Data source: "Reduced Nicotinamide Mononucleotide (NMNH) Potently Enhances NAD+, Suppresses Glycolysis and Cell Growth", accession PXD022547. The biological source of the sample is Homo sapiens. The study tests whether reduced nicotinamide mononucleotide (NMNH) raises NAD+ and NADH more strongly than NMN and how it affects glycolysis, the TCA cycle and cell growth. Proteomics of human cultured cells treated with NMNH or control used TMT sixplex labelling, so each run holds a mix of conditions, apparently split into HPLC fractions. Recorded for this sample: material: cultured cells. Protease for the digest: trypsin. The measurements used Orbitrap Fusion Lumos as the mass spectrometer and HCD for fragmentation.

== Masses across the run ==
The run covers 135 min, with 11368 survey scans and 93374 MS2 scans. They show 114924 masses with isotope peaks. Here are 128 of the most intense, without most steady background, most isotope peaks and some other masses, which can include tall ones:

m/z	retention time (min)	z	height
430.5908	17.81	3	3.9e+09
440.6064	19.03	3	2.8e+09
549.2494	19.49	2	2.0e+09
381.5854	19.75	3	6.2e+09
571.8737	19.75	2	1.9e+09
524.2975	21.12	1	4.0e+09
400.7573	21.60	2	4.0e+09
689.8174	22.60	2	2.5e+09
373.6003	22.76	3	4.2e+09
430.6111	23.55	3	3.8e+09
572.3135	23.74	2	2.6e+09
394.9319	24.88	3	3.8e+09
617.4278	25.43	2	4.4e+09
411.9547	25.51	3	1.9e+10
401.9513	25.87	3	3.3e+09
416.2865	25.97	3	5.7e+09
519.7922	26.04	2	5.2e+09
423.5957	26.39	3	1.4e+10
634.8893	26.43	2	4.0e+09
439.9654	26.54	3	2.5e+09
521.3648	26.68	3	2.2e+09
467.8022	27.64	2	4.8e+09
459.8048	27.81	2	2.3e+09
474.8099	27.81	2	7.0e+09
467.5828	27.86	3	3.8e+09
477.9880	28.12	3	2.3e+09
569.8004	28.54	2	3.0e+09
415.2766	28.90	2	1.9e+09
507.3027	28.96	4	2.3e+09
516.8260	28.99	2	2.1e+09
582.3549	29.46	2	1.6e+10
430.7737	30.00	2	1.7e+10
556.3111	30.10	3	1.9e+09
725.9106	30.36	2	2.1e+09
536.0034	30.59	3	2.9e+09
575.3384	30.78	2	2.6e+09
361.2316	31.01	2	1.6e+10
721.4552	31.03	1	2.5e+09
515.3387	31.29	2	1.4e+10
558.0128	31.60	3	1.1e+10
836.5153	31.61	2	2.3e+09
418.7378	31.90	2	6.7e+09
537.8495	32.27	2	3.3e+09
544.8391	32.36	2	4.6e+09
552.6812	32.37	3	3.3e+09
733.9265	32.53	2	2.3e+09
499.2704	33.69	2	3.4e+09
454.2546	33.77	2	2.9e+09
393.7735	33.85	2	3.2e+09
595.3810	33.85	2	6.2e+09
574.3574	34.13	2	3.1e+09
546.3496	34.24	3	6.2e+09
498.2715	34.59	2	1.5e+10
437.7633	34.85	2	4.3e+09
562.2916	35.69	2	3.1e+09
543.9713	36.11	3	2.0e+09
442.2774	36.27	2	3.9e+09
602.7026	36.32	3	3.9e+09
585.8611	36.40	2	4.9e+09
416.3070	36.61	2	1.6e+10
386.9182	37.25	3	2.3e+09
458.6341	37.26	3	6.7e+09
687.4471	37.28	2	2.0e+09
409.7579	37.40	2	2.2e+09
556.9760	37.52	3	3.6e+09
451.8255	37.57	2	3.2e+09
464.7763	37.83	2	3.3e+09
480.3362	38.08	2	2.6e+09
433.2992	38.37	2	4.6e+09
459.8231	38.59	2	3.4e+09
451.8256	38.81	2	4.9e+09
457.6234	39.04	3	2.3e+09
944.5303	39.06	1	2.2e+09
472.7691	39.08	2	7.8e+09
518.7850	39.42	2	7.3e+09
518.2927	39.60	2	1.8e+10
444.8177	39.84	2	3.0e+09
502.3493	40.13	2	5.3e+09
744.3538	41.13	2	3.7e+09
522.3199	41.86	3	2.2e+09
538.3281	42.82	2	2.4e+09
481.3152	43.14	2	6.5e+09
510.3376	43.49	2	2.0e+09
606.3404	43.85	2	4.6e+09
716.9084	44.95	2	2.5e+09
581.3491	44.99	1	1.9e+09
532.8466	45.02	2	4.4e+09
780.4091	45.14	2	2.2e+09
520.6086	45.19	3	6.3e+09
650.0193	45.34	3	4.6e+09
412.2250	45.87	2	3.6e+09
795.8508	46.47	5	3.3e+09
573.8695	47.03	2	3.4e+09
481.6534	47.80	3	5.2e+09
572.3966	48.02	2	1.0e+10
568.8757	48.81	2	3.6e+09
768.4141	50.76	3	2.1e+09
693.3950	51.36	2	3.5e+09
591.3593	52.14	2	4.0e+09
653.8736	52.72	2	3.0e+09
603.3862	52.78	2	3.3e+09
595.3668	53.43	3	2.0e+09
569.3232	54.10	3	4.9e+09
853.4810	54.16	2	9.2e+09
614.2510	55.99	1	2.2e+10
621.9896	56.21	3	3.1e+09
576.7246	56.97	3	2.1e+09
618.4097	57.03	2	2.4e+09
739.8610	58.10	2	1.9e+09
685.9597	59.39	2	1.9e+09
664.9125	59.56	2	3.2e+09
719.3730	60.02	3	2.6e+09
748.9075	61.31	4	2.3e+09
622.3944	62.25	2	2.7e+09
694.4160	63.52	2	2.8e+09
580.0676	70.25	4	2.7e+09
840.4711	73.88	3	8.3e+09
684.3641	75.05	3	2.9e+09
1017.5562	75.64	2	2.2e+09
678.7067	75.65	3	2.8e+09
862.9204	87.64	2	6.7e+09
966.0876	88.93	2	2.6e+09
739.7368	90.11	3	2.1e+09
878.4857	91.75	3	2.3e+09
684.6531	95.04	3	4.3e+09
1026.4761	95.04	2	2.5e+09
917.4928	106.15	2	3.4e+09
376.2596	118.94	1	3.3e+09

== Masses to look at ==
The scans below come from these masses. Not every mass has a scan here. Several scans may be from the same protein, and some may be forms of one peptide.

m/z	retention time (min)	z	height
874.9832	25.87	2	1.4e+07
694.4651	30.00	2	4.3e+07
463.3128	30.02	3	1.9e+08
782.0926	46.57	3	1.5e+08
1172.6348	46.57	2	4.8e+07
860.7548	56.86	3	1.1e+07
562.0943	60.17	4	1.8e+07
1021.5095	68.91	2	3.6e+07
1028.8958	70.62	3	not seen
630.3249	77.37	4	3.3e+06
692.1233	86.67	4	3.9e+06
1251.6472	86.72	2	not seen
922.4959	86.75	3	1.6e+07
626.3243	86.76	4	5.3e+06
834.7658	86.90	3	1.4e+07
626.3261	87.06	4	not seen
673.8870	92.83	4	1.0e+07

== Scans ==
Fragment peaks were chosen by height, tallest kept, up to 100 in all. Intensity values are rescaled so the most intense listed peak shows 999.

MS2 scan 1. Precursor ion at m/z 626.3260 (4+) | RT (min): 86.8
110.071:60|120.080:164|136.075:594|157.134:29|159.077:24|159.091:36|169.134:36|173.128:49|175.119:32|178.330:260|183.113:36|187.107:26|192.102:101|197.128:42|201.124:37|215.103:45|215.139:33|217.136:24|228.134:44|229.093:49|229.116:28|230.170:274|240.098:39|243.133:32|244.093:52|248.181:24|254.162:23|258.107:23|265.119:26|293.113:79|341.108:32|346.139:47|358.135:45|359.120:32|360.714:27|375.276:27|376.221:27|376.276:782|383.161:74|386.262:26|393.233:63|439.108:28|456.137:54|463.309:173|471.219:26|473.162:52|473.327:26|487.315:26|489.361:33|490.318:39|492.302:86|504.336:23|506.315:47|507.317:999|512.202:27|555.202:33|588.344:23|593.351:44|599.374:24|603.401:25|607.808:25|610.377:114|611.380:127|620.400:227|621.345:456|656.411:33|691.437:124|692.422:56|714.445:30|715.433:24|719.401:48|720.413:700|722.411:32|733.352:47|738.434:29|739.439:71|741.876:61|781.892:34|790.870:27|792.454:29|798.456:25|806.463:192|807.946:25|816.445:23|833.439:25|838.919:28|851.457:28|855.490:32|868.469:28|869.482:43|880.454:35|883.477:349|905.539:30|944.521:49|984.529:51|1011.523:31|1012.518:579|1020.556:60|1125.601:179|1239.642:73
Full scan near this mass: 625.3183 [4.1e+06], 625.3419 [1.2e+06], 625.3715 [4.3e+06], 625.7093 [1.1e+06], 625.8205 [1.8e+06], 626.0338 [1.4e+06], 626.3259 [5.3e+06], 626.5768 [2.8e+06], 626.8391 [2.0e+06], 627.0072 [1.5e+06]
Putative peptide: [TMT6plex]-YVEVYEINNEDVDALMK[TMT6plex]
How sure: confident, 99%
Close rivals: nothing close
Source protein: G-rich sequence factor 1 (GRSF1, Q12849)
What each peak is:
136.075 → immonium Y
187.107 → int(DV-CO)
201.124 → int(VE-CO)
215.103 → int(DV)
215.139 → int(EI-CO)
228.134 → int(IN)
229.093 → int(NN)
229.116 → int(VE)
230.170 → cleaved tag
243.133 → int(EI)
244.093 → int(NE)
254.162 → y2 2+
265.119 → int(YE-CO)
293.113 → int(YE)
341.108 → int(NED-H2O)
358.135 → int(NNE)
359.120 → int(NED)
376.276 → y1
393.233 → b1
471.219 → int(EINN)
473.162 → int(NNED)
492.302 → b2
507.317 → y2
593.351 → a3
620.400 → y3
621.345 → b3
691.437 → y4
692.422 → a4
720.413 → b4
806.463 → y5
883.477 → b5
905.539 → y6
984.529 → a6
1012.518 → b6
1020.556 → y7
1125.601 → b7
1239.642 → b8

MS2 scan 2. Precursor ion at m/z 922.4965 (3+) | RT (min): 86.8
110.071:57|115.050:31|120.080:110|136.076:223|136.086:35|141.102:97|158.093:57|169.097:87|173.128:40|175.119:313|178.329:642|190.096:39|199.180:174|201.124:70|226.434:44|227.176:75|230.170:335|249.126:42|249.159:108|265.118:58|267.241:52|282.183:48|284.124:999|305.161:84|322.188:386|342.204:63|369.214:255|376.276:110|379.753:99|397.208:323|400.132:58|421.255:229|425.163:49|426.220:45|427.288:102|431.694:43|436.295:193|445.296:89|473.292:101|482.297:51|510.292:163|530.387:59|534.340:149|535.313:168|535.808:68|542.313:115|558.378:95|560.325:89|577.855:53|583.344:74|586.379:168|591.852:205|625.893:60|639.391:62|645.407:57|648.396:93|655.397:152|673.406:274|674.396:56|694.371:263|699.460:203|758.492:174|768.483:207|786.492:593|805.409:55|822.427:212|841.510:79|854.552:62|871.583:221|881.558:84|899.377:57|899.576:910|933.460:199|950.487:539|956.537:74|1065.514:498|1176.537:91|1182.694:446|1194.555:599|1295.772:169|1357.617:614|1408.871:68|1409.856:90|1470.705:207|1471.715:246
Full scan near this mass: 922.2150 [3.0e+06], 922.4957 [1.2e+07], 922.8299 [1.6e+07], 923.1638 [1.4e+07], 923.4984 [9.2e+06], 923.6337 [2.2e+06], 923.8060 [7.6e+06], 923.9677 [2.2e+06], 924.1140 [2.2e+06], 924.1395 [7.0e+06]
Putative peptide: ILDK[TMT6plex]SLPADILYEDQQC[Carbamidomethyl]LVFR
How sure: confident, 99%
Close rivals: nothing close
Source protein: Adenosine 5'-monophosphoramidase HINT2 (HINT2, Q9BX68)
What each peak is:
120.080 → immonium F
136.076 → immonium Y
141.102 → int(PA-CO)
158.093 → y1-NH3
169.097 → int(PA)
173.128 → int(SL-CO)
175.119 → y1
199.180 → a2
201.124 → int(SL)
227.176 → b2
230.170 → cleaved tag
282.183 → int(LPA)
284.124 → int(PAD)
305.161 → y2-NH3
322.188 → y2
342.204 → b3
369.214 → int(SLPA)
397.208 → int(LPAD)
421.255 → y3
427.288 → int(K[TMT6plex]S-H2O)
445.296 → int(K[TMT6plex]S)
473.292 → int(DK[TMT6plex])
510.292 → int(PADIL)
534.340 → y4
542.313 → int(DK[TMT6plex]S-H2O)
558.378 → int(K[TMT6plex]SL)
560.325 → int(DK[TMT6plex]S)
586.379 → int(LDK[TMT6plex])
591.852 → b9 2+
639.391 → b10-H2O 2+
648.396 → b10 2+
673.406 → int(LDK[TMT6plex]S)
694.371 → y5
699.460 → b4
758.492 → a5
768.483 → b5-H2O
786.492 → b5
805.409 → y6-NH3
822.427 → y6
871.583 → a6
881.558 → b6-H2O
899.576 → b6
933.460 → y7-NH3
950.487 → y7
1065.514 → y8
1176.537 → y9-H2O
1182.694 → b9
1194.555 → y9
1295.772 → b10
1357.617 → y10
1408.871 → b11
1470.705 → y11
1471.715 → y11 isotope

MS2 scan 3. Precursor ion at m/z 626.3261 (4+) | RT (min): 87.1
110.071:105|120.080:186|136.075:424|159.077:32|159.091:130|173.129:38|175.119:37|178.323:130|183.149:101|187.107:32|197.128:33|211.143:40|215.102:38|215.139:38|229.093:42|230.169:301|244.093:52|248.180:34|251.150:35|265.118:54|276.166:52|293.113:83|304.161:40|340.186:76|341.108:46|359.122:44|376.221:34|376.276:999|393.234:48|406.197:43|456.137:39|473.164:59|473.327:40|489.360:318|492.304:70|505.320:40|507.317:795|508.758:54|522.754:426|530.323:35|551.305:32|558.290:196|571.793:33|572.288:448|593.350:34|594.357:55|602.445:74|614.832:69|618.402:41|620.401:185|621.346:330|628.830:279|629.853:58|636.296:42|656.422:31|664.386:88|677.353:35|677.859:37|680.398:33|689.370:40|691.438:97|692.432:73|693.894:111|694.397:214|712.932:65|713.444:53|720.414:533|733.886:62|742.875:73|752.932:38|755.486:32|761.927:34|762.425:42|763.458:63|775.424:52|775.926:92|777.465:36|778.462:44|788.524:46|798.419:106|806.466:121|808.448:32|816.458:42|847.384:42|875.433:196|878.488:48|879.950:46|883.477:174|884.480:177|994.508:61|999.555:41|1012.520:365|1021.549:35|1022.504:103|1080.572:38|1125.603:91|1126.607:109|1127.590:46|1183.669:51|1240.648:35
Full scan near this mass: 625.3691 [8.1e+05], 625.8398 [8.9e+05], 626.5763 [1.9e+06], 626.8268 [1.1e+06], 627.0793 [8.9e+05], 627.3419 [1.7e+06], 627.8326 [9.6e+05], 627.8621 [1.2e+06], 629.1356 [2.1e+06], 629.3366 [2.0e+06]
The same precursor as scan 1 and at about the same time. The peaks in common include that scan's b5, b6, b7, y1, y2, y3, y4 and y5.
Putative peptide: [TMT6plex]-YVEVYEINNEDVDALMK[TMT6plex]
How sure: confident, 99%
Close rivals: nothing close
Source protein: G-rich sequence factor 1 (GRSF1, Q12849)
What each peak is:
136.075 → immonium Y
230.169 → cleaved tag
341.108 → int(NED-H2O)
359.122 → int(NED)
376.276 → y1
393.234 → b1
406.197 → int(YEI)
473.164 → int(NNED)
492.304 → b2
507.317 → y2
593.350 → a3
620.401 → y3
621.346 → b3
691.438 → y4
720.414 → b4
806.466 → y5
883.477 → b5
884.480 → b5 isotope
994.508 → b6-H2O
1012.520 → b6
1125.603 → b7
1126.607 → b7 isotope

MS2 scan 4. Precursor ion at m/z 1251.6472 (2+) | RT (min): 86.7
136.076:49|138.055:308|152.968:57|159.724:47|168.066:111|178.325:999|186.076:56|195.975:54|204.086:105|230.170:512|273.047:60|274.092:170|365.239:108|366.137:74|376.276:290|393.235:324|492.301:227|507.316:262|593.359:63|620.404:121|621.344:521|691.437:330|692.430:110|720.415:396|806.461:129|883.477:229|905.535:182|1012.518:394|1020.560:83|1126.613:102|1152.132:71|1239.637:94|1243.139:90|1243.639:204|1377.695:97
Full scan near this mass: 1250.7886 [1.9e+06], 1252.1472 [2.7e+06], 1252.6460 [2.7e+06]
Same neutral mass as scan 3, at another charge and at about the same time. Recurring here: that scan's b4, b5, b6, y1, y2, y3, y4 and y5.
Putative peptide: [TMT6plex]-YVEVYEINNEDVDALMK[TMT6plex]
How sure: confident, 99%
Close rivals: nothing close
Source protein: G-rich sequence factor 1 (GRSF1, Q12849)
What each peak is:
136.076 → immonium Y
230.170 → cleaved tag
365.239 → a1
376.276 → y1
393.235 → b1
492.301 → b2
507.316 → y2
593.359 → a3
620.404 → y3
621.344 → b3
691.437 → y4
720.415 → b4
806.461 → y5
883.477 → b5
905.535 → y6
1012.518 → b6
1020.560 → y7
1239.637 → b8
1243.139 → precursor-NH3 2+
1243.639 → precursor-NH3 2+ isotope
1377.695 → y10

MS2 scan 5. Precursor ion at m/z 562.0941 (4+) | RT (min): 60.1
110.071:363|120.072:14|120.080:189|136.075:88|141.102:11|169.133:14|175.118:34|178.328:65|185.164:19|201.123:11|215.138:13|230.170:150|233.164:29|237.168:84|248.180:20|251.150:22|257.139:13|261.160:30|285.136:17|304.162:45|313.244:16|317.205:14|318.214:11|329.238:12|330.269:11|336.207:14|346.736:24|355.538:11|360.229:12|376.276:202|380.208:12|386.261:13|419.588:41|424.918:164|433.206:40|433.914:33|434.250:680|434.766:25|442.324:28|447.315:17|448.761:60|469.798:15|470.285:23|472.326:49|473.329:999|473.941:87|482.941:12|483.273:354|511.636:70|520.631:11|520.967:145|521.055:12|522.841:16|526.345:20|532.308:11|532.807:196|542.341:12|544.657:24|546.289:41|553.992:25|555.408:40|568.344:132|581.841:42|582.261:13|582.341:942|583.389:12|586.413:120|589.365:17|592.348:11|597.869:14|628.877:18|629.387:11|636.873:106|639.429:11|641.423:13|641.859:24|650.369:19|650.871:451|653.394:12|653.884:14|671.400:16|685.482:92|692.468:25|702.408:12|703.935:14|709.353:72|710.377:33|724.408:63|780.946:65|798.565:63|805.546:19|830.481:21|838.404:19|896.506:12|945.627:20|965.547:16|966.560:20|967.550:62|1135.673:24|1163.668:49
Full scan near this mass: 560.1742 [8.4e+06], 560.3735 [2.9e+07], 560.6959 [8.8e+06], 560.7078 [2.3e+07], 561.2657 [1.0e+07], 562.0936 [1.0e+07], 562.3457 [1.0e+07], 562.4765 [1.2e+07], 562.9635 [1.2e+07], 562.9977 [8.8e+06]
Putative peptide: [TMT6plex]-RDVAPQAPVHFLVIPK[TMT6plex]
How sure: confident, 99%
Close rivals: nothing close
Source protein: Adenosine 5'-monophosphoramidase HINT2 (HINT2, Q9BX68)
What each peak is:
110.071 → immonium H
120.080 → immonium F
230.170 → cleaved tag
233.164 → int(FL-CO)
237.168 → y2 2+
251.150 → b2 2+
257.139 → int(HF-CO)
261.160 → int(FL)
285.136 → int(HF)
336.207 → b4 2+
360.229 → int(FLV)
376.276 → y1
434.250 → b10 3+
448.761 → b6 2+
473.329 → y2
483.273 → b11 3+
520.967 → b12 3+
532.807 → b8 2+
553.992 → b13 3+
582.341 → b9 2+
586.413 → y3
641.859 → b10-H2O 2+
650.871 → b10 2+
653.394 → b4-H2O
671.400 → b4
685.482 → y4
724.408 → b11 2+
780.946 → b12 2+
798.565 → y5
830.481 → b13 2+
945.627 → y6
967.550 → b7
1135.673 → a9
1163.668 → b9

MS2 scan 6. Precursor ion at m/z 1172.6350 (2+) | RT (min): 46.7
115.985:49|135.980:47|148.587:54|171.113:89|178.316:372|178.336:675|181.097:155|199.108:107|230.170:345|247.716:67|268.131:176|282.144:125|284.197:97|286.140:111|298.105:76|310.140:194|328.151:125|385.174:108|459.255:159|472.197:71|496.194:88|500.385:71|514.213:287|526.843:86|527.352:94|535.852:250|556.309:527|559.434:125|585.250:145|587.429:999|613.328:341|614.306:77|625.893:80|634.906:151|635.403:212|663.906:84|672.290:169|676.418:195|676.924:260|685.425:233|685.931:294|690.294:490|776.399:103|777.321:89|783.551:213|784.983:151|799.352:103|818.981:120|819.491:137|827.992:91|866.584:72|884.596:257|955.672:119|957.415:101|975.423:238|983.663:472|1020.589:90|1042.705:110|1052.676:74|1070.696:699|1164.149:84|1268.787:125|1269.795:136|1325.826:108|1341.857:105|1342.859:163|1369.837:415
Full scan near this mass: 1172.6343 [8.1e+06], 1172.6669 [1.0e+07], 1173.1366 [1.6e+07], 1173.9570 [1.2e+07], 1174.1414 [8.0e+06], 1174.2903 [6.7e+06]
Putative peptide: [TMT6plex]-K[TMT6plex]PVTVSPTTPTSPTEGEAS
How sure: confident, 99%
Close rivals: nothing close
Source protein: Cytoplasmic dynein 1 light intermediate chain 1 (DYNC1LI1, Q9Y6G9)
What each peak is:
171.113 → int(PT-CO)
181.097 → int(PT-H2O)
199.108 → int(PT)
230.170 → cleaved tag
268.131 → int(SPT-H2O)
286.140 → int(SPT)
310.140 → int(PTE-H2O)
328.151 → int(PTE)
385.174 → int(PTEG)
514.213 → int(PTEGE)
559.434 → a1
585.250 → int(PTEGEA)
587.429 → b1
672.290 → y7-H2O
676.418 → b9-H2O 2+
676.924 → b9-H2O 2+ isotope
685.425 → b9 2+
685.931 → b9 2+ isotope
690.294 → y7
777.321 → y8
783.551 → b3
818.981 → b12-H2O 2+
827.992 → b12 2+
866.584 → b4-H2O
884.596 → b4
955.672 → a5
957.415 → y10-H2O
975.423 → y10
983.663 → b5
1042.705 → a6
1052.676 → b6-H2O
1070.696 → b6
1268.787 → b8
1269.795 → b8 isotope
1369.837 → b9

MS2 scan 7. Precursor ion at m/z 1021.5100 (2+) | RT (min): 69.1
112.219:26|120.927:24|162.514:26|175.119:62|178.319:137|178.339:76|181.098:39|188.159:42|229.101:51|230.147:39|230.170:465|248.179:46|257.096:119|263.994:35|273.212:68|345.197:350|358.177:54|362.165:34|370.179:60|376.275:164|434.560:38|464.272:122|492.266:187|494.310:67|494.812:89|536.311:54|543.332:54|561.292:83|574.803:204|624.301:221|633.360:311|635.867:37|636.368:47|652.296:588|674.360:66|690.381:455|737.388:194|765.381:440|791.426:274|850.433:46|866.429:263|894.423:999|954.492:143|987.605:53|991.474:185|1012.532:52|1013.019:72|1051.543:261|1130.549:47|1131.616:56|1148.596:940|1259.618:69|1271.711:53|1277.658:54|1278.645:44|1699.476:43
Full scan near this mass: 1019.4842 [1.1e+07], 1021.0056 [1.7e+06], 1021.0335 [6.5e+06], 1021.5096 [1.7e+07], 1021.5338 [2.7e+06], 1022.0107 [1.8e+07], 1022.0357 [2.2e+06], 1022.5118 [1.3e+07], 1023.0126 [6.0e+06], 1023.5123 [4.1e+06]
Putative peptide: no reliable match

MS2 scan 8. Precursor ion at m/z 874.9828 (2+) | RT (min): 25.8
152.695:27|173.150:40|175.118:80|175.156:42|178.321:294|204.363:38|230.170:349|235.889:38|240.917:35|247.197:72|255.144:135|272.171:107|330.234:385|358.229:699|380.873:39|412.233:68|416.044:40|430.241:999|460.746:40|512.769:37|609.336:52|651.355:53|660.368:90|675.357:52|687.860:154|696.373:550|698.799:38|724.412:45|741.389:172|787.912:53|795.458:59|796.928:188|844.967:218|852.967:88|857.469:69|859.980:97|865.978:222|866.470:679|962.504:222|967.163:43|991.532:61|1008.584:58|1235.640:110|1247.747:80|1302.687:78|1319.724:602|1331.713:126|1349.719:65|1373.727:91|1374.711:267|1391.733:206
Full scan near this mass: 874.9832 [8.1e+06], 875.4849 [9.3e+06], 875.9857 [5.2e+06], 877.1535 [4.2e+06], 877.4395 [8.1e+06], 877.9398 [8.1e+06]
Putative peptide: [TMT6plex]-QPPTAAGRPVDASPR
How sure: confident, 99%
Close rivals: nothing close
Source protein: Cytoplasmic dynein 1 light intermediate chain 1 (DYNC1LI1, Q9Y6G9)
What each peak is:
175.118 → y1
230.170 → cleaved tag
255.144 → y2-NH3
272.171 → y2
330.234 → a1
358.229 → b1
412.233 → y4-H2O
430.241 → y4
651.355 → b11-H2O 2+
660.368 → b11 2+
687.860 → y14-NH3 2+
696.373 → y14 2+
724.412 → b5
741.389 → y7
795.458 → b6
865.978 → precursor-H2O 2+
866.470 → precursor-NH3 2+
1008.584 → b8
1302.687 → b11-NH3
1319.724 → b11
1373.727 → b12-NH3
1374.711 → y14-NH3
1391.733 → y14

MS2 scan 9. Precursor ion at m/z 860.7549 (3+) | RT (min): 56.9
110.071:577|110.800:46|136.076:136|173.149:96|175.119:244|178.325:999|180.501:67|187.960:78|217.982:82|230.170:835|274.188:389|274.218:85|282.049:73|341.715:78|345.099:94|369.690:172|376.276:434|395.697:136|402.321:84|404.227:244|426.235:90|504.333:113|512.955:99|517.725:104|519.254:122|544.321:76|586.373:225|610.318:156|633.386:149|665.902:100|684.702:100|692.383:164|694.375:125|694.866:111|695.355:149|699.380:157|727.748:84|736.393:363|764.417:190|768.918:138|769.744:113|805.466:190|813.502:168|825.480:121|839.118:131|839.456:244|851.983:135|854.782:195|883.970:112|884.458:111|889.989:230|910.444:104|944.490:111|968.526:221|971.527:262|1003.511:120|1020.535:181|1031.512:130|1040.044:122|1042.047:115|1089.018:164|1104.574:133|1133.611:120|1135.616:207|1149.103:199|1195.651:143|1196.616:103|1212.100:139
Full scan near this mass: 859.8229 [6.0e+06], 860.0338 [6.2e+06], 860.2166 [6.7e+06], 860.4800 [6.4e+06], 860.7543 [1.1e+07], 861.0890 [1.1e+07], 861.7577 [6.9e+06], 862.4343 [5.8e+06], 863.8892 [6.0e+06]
Putative peptide: [TMT6plex]-GLEYLYLNVHDEDRDDQTR
How sure: confident, 99%
Close rivals: nothing close
Source protein: Cytoplasmic dynein 1 light intermediate chain 1 (DYNC1LI1, Q9Y6G9)
What each peak is:
110.071 → immonium H
136.076 → immonium Y
175.119 → y1
230.170 → cleaved tag
395.697 → y6 2+
404.227 → y3
517.725 → y8 2+
519.254 → y4
692.383 → b4
805.466 → b5
968.526 → b6
1031.512 → b15 2+
1089.018 → b16 2+
1195.651 → b8

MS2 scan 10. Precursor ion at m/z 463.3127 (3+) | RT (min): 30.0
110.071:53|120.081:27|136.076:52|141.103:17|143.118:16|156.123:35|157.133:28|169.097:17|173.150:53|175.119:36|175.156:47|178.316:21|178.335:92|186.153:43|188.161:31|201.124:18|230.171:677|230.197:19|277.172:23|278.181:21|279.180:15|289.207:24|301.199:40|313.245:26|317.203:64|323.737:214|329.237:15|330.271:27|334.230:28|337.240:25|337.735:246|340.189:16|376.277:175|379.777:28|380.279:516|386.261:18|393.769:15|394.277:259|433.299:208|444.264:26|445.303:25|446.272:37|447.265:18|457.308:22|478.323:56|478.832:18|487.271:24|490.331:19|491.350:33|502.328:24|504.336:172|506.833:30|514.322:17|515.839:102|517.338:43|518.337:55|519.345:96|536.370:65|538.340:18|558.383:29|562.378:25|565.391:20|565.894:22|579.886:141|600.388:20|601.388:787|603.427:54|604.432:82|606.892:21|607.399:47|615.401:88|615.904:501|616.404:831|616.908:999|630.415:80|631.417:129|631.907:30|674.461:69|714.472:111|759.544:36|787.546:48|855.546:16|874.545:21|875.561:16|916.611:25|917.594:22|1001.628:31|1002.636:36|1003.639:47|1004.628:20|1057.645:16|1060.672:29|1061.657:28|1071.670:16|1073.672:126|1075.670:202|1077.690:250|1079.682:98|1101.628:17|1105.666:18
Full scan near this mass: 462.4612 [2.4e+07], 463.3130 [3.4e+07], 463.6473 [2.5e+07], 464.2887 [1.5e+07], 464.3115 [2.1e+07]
Putative peptide: [TMT6plex]-SK[TMT6plex]LPAGK[TMT6plex]
How sure: confident, 99%
Close rivals: nothing close
Source protein: Cytoplasmic dynein 1 light intermediate chain 1 (DYNC1LI1, Q9Y6G9)
What each peak is:
230.171 → cleaved tag
289.207 → a1
301.199 → y4 2+
317.203 → b1
337.735 → b2 2+
376.277 → y1
394.277 → b3 2+
433.299 → y2
457.308 → precursor-H2O 3+
478.323 → b5 2+
504.336 → y3
506.833 → b6 2+
536.370 → y6 2+
601.388 → y4
674.461 → b2
714.472 → y5
787.546 → b3

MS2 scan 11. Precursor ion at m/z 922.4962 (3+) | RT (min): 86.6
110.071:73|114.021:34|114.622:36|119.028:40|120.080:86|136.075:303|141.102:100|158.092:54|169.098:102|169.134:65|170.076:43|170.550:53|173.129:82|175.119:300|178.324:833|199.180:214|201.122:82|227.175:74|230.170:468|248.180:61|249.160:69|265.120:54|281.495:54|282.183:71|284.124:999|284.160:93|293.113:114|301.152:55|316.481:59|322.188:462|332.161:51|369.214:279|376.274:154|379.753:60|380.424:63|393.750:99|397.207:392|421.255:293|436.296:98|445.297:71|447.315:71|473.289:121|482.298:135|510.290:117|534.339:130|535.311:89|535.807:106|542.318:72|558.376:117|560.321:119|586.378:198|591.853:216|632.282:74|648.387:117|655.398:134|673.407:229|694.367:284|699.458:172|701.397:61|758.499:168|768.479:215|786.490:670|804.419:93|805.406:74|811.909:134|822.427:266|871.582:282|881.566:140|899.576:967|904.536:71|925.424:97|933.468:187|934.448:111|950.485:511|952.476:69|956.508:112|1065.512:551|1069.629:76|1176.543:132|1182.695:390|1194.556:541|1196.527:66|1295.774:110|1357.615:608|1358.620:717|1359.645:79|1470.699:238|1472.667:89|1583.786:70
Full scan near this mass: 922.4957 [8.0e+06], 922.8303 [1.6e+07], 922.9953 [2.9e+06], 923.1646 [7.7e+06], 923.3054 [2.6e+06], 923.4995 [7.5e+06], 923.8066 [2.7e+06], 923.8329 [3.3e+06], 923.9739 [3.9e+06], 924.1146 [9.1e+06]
The same precursor as scan 2 and at about the same time. Shared peaks include scan 2's y4, y5, y6, y7, y8, y9, y10 and y11.
Putative peptide: ILDK[TMT6plex]SLPADILYEDQQC[Carbamidomethyl]LVFR
How sure: confident, 99%
Close rivals: nothing close
Source protein: Adenosine 5'-monophosphoramidase HINT2 (HINT2, Q9BX68)
What each peak is:
120.080 → immonium F
136.075 → immonium Y
141.102 → int(PA-CO)
158.092 → y1-NH3
169.098 → int(PA)
173.129 → int(SL-CO)
175.119 → y1
199.180 → a2
201.122 → int(SL)
227.175 → b2
230.170 → cleaved tag
265.120 → int(YE-CO)
282.183 → int(LPA)
284.124 → int(PAD)
293.113 → int(YE)
322.188 → y2
369.214 → int(SLPA)
393.750 → b5 2+
397.207 → int(LPAD)
421.255 → y3
445.297 → int(K[TMT6plex]S)
473.289 → int(DK[TMT6plex])
510.290 → int(PADIL)
534.339 → y4
558.376 → int(K[TMT6plex]SL)
560.321 → int(DK[TMT6plex]S)
586.378 → int(LDK[TMT6plex])
591.853 → b9 2+
648.387 → b10 2+
673.407 → int(LDK[TMT6plex]S)
694.367 → y5
699.458 → b4
758.499 → a5
768.479 → b5-H2O
786.490 → b5
805.406 → y6-NH3
822.427 → y6
871.582 → a6
881.566 → b6-H2O
899.576 → b6
950.485 → y7
1065.512 → y8
1176.543 → y9-H2O
1182.695 → b9
1194.556 → y9
1295.774 → b10
1357.615 → y10
1358.620 → y10 isotope
1470.699 → y11
1583.786 → y12

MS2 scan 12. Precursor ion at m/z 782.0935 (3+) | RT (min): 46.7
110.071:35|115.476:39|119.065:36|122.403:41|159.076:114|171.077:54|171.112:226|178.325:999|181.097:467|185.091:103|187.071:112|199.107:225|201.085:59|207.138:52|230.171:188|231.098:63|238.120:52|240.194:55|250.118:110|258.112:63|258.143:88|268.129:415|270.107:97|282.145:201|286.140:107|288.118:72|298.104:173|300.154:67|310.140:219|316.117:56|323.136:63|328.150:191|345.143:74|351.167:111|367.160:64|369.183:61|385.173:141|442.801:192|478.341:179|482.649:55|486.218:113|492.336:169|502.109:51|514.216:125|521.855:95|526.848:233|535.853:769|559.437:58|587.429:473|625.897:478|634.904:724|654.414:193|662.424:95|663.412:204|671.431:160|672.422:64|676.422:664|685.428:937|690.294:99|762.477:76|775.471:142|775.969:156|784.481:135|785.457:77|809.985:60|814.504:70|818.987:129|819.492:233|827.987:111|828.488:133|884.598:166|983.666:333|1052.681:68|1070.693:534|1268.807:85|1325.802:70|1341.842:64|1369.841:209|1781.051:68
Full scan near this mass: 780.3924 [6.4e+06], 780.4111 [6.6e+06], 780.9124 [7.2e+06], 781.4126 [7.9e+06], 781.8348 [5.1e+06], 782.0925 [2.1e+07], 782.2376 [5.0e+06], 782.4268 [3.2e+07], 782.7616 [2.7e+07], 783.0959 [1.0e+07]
Same neutral mass as scan 6, at another charge and at about the same time. The peaks in common include scan 6's b4, b5, b6, b8, b9, b9 2+, b12 2+ and y7.
Putative peptide: [TMT6plex]-K[TMT6plex]PVTVSPTTPTSPTEGEAS
How sure: fairly confident, 90%
Close rivals: nothing close
Source protein: Cytoplasmic dynein 1 light intermediate chain 1 (DYNC1LI1, Q9Y6G9)
What each peak is:
159.076 → y2-H2O
171.112 → int(PT-CO)
181.097 → int(PT-H2O)
185.091 → int(SP)
187.071 → int(EG)
199.107 → int(PT)
201.085 → int(EA)
230.171 → cleaved tag
231.098 → int(TE)
268.129 → int(SPT-H2O)
282.145 → int(PTT-H2O)
286.140 → int(SPT)
288.118 → y3-H2O
298.104 → int(EGE-H2O)
300.154 → int(PTT)
310.140 → int(PTE-H2O)
316.117 → int(EGE)
328.150 → int(PTE)
345.143 → y4-H2O
385.173 → int(PTEG)
442.801 → b4 2+
492.336 → b5 2+
514.216 → int(PTEGE)
526.848 → b6-H2O 2+
535.853 → b6 2+
559.437 → a1
587.429 → b1
625.897 → b8-H2O 2+
634.904 → b8 2+
676.422 → b9-H2O 2+
685.428 → b9 2+
690.294 → y7
775.471 → b11-H2O 2+
775.969 → b11-NH3 2+
784.481 → b11 2+
818.987 → b12-H2O 2+
819.492 → b12-H2O 2+ isotope
827.987 → b12 2+
828.488 → b12 2+ isotope
884.598 → b4
983.666 → b5
1052.681 → b6-H2O
1070.693 → b6
1268.807 → b8
1369.841 → b9

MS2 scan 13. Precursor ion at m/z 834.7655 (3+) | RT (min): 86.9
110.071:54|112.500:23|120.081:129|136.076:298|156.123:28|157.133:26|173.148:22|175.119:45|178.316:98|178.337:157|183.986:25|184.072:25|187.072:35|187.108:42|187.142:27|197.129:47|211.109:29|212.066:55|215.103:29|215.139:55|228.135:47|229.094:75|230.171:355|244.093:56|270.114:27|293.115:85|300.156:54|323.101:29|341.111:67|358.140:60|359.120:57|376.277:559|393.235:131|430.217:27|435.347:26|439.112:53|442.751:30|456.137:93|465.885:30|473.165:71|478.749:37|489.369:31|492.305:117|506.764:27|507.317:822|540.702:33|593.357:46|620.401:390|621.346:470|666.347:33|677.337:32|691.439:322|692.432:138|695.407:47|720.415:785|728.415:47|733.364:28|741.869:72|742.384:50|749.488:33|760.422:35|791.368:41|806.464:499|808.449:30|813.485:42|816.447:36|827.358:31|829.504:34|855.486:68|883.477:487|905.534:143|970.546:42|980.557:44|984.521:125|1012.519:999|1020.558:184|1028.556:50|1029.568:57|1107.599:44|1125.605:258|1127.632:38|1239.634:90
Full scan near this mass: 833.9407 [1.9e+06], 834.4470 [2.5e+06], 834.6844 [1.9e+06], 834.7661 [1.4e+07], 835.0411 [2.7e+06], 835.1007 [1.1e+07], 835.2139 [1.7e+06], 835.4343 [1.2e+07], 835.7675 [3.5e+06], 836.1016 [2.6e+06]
Same neutral mass as scan 1, in a different charge state and at about the same time. The peaks in common include that scan's b7, y1, y2, y3, y4, y5, y6 and y7.
Putative peptide: [TMT6plex]-YVEVYEINNEDVDALMK[TMT6plex]
How sure: confident, 99%
Close rivals: nothing close
Source protein: G-rich sequence factor 1 (GRSF1, Q12849)
What each peak is:
136.076 → immonium Y
187.072 → int(DA)
187.108 → int(DV-CO)
215.103 → int(DV)
228.135 → int(IN)
229.094 → int(NN)
230.171 → cleaved tag
244.093 → int(NE)
293.115 → int(YE)
300.156 → int(DAL)
341.111 → int(NED-H2O)
359.120 → int(NED)
376.277 → y1
393.235 → b1
473.165 → int(NNED)
492.305 → b2
507.317 → y2
620.401 → y3
621.346 → b3
691.439 → y4
720.415 → b4
806.464 → y5
855.486 → a5
883.477 → b5
905.534 → y6
984.521 → a6
1012.519 → b6
1020.558 → y7
1107.599 → b7-H2O
1125.605 → b7

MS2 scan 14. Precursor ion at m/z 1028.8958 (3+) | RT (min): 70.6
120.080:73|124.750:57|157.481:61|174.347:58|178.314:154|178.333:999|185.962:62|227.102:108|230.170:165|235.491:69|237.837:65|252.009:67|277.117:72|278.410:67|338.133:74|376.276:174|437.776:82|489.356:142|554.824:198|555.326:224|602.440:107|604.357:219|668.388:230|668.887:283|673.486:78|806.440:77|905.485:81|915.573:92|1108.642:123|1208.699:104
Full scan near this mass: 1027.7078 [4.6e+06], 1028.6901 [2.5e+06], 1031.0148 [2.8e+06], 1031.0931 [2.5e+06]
Putative peptide: [TMT6plex]-K[TMT6plex]TGEAYVQFEEPEMANQALLK[TMT6plex] as its M+1 isotope
How sure: confident, 99%
Close rivals: nothing close
Source protein: G-rich sequence factor 1 (GRSF1, Q12849)
What each peak is:
120.080 → immonium F
230.170 → cleaved tag
376.276 → y1
437.776 → b4 2+
489.356 → y2
554.824 → b6 2+
555.326 → b6 2+ isotope
602.440 → y3
604.357 → b7 2+
668.388 → b8 2+
668.887 → b8 2+ isotope
673.486 → y4
806.440 → b10 2+
915.573 → y6
1108.642 → b6

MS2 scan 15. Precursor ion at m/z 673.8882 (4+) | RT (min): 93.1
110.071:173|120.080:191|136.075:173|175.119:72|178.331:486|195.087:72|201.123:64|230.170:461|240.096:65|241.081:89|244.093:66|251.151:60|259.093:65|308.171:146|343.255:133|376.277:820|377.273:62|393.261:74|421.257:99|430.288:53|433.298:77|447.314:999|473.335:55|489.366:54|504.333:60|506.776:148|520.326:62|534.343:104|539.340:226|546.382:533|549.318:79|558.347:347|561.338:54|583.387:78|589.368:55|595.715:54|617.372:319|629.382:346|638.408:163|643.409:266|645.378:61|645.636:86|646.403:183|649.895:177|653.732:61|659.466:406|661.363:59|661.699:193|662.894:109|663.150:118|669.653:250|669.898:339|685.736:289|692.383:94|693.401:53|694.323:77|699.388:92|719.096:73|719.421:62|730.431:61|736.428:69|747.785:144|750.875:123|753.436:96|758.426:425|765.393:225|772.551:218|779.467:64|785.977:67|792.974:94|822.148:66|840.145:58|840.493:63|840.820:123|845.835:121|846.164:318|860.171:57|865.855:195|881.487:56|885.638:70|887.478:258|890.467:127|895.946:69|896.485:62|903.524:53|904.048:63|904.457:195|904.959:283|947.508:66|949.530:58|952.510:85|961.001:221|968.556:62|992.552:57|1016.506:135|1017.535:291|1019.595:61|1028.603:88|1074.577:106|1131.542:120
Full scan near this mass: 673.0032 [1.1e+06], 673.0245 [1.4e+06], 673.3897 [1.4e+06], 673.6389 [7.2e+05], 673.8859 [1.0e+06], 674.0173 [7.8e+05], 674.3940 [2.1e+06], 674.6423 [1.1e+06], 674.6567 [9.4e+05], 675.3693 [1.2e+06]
Putative peptide: [TMT6plex]-ISQAEEEDQQLLGHLLLVAK[TMT6plex]
How sure: confident, 99%
Close rivals: nothing close
Source protein: Adenosine 5'-monophosphoramidase HINT2 (HINT2, Q9BX68)
What each peak is:
110.071 → immonium H
230.170 → cleaved tag
308.171 → int(LGH)
343.255 → b1
376.277 → y1
421.257 → int(LLGH)
430.288 → b2
447.314 → y2
546.382 → y3
558.347 → b3
629.382 → b4
659.466 → y4
730.431 → a5
758.426 → b5
772.551 → y5
885.638 → y6
887.478 → b6
895.946 → b14-NH3 2+
904.457 → b14 2+
904.959 → b14 2+ isotope
961.001 → b15 2+
1016.506 → b7
1017.535 → b16 2+
1131.542 → b8

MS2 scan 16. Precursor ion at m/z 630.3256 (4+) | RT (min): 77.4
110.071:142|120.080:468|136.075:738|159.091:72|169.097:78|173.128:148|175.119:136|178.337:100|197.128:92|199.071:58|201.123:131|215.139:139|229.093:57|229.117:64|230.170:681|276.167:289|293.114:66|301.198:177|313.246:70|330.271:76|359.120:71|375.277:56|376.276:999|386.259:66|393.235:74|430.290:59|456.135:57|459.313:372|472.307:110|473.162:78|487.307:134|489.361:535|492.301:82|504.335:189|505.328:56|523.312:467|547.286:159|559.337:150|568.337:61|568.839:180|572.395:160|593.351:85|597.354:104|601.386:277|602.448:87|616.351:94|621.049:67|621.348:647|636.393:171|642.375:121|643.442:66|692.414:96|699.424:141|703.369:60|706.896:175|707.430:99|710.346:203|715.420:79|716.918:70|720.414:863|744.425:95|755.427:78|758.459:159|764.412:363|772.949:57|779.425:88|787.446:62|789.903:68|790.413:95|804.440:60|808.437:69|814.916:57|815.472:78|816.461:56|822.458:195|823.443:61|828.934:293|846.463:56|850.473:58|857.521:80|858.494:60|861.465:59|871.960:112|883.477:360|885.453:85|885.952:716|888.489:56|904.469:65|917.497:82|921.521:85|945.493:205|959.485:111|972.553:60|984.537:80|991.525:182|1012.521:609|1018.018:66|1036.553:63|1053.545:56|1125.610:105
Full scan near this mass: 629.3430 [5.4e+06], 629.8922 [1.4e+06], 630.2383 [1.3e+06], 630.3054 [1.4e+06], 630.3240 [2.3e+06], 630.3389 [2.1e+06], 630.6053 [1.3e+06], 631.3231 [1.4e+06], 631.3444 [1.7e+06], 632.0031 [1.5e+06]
Relative to scan 4, the neutral mass is about 15.99 Da heavier. The peaks in common include scan 4's b1, b2, b3, b4, b5, b6 and y1. Moved by the same mass: scan 4's y2 to 523.312, y3 to 636.393, y4 to 707.430, y5 to 822.458, y6 to 921.521.
Putative peptide: [TMT6plex]-YVEVYEINNEDVDALM[Oxidation]K[TMT6plex]
How sure: confident, 99%
Close rivals: nothing close
Source protein: G-rich sequence factor 1 (GRSF1, Q12849)
What each peak is:
136.075 → immonium Y
230.170 → cleaved tag
359.120 → int(NED)
376.276 → y1
393.235 → b1
459.313 → y2-CH4SO
473.162 → int(NNED)
492.301 → b2
523.312 → y2
572.395 → y3-CH4SO
593.351 → a3
621.348 → b3
636.393 → y3
692.414 → a4
707.430 → y4
720.414 → b4
758.459 → y5-CH4SO
804.440 → y5-H2O
822.458 → y5
883.477 → b5
921.521 → y6
972.553 → y7-CH4SO
1012.521 → b6
1036.553 → y7
1125.610 → b7

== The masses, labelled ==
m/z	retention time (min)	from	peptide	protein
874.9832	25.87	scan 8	[TMT6plex]-QPPTAAGRPVDASPR	DYNC1LI1
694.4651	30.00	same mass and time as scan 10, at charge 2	[TMT6plex]-SK[TMT6plex]LPAGK[TMT6plex]	DYNC1LI1
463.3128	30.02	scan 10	[TMT6plex]-SK[TMT6plex]LPAGK[TMT6plex]	DYNC1LI1
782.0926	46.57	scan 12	[TMT6plex]-K[TMT6plex]PVTVSPTTPTSPTEGEAS	DYNC1LI1
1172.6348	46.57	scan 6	[TMT6plex]-K[TMT6plex]PVTVSPTTPTSPTEGEAS	DYNC1LI1
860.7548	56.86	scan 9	[TMT6plex]-GLEYLYLNVHDEDRDDQTR	DYNC1LI1
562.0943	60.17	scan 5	[TMT6plex]-RDVAPQAPVHFLVIPK[TMT6plex]	HINT2
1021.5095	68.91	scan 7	unknown	-
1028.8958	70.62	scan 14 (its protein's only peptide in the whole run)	[TMT6plex]-K[TMT6plex]TGEAYVQFEEPEMANQALLK[TMT6plex] as its M+1 isotope	GRSF1 (rests on one peptide)
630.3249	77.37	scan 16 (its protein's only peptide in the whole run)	[TMT6plex]-YVEVYEINNEDVDALM[Oxidation]K[TMT6plex]	GRSF1 (rests on one peptide)
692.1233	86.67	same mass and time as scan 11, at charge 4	ILDK[TMT6plex]SLPADILYEDQQC[Carbamidomethyl]LVFR	HINT2
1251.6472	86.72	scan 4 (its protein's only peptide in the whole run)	[TMT6plex]-YVEVYEINNEDVDALMK[TMT6plex]	GRSF1 (rests on one peptide)
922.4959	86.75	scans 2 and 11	ILDK[TMT6plex]SLPADILYEDQQC[Carbamidomethyl]LVFR	HINT2
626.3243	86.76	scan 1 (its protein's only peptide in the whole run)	[TMT6plex]-YVEVYEINNEDVDALMK[TMT6plex]	GRSF1 (rests on one peptide)
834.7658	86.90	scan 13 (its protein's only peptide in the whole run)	[TMT6plex]-YVEVYEINNEDVDALMK[TMT6plex]	GRSF1 (rests on one peptide)
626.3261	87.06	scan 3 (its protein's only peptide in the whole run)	[TMT6plex]-YVEVYEINNEDVDALMK[TMT6plex]	GRSF1 (rests on one peptide)
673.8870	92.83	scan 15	[TMT6plex]-ISQAEEEDQQLLGHLLLVAK[TMT6plex]	HINT2

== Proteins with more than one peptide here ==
- Scans 1, 3, 4, 13, 14 and 16: 2 peptides of G-rich sequence factor 1 (GRSF1, Q12849). These scans cover residues 221-237 and 289-309 of its 480 residues.
- Scans 2, 5, 11 and 15: 3 peptides of Adenosine 5'-monophosphoramidase HINT2 (HINT2, Q9BX68). These scans cover residues 59-94 and 100-119 of its 163 residues.
- Scans 6, 8, 9, 10 and 12: 4 peptides of Cytoplasmic dynein 1 light intermediate chain 1 (DYNC1LI1, Q9Y6G9). These scans cover residues 62-68, 98-116, 386-400 and 505-523 of its 523 residues.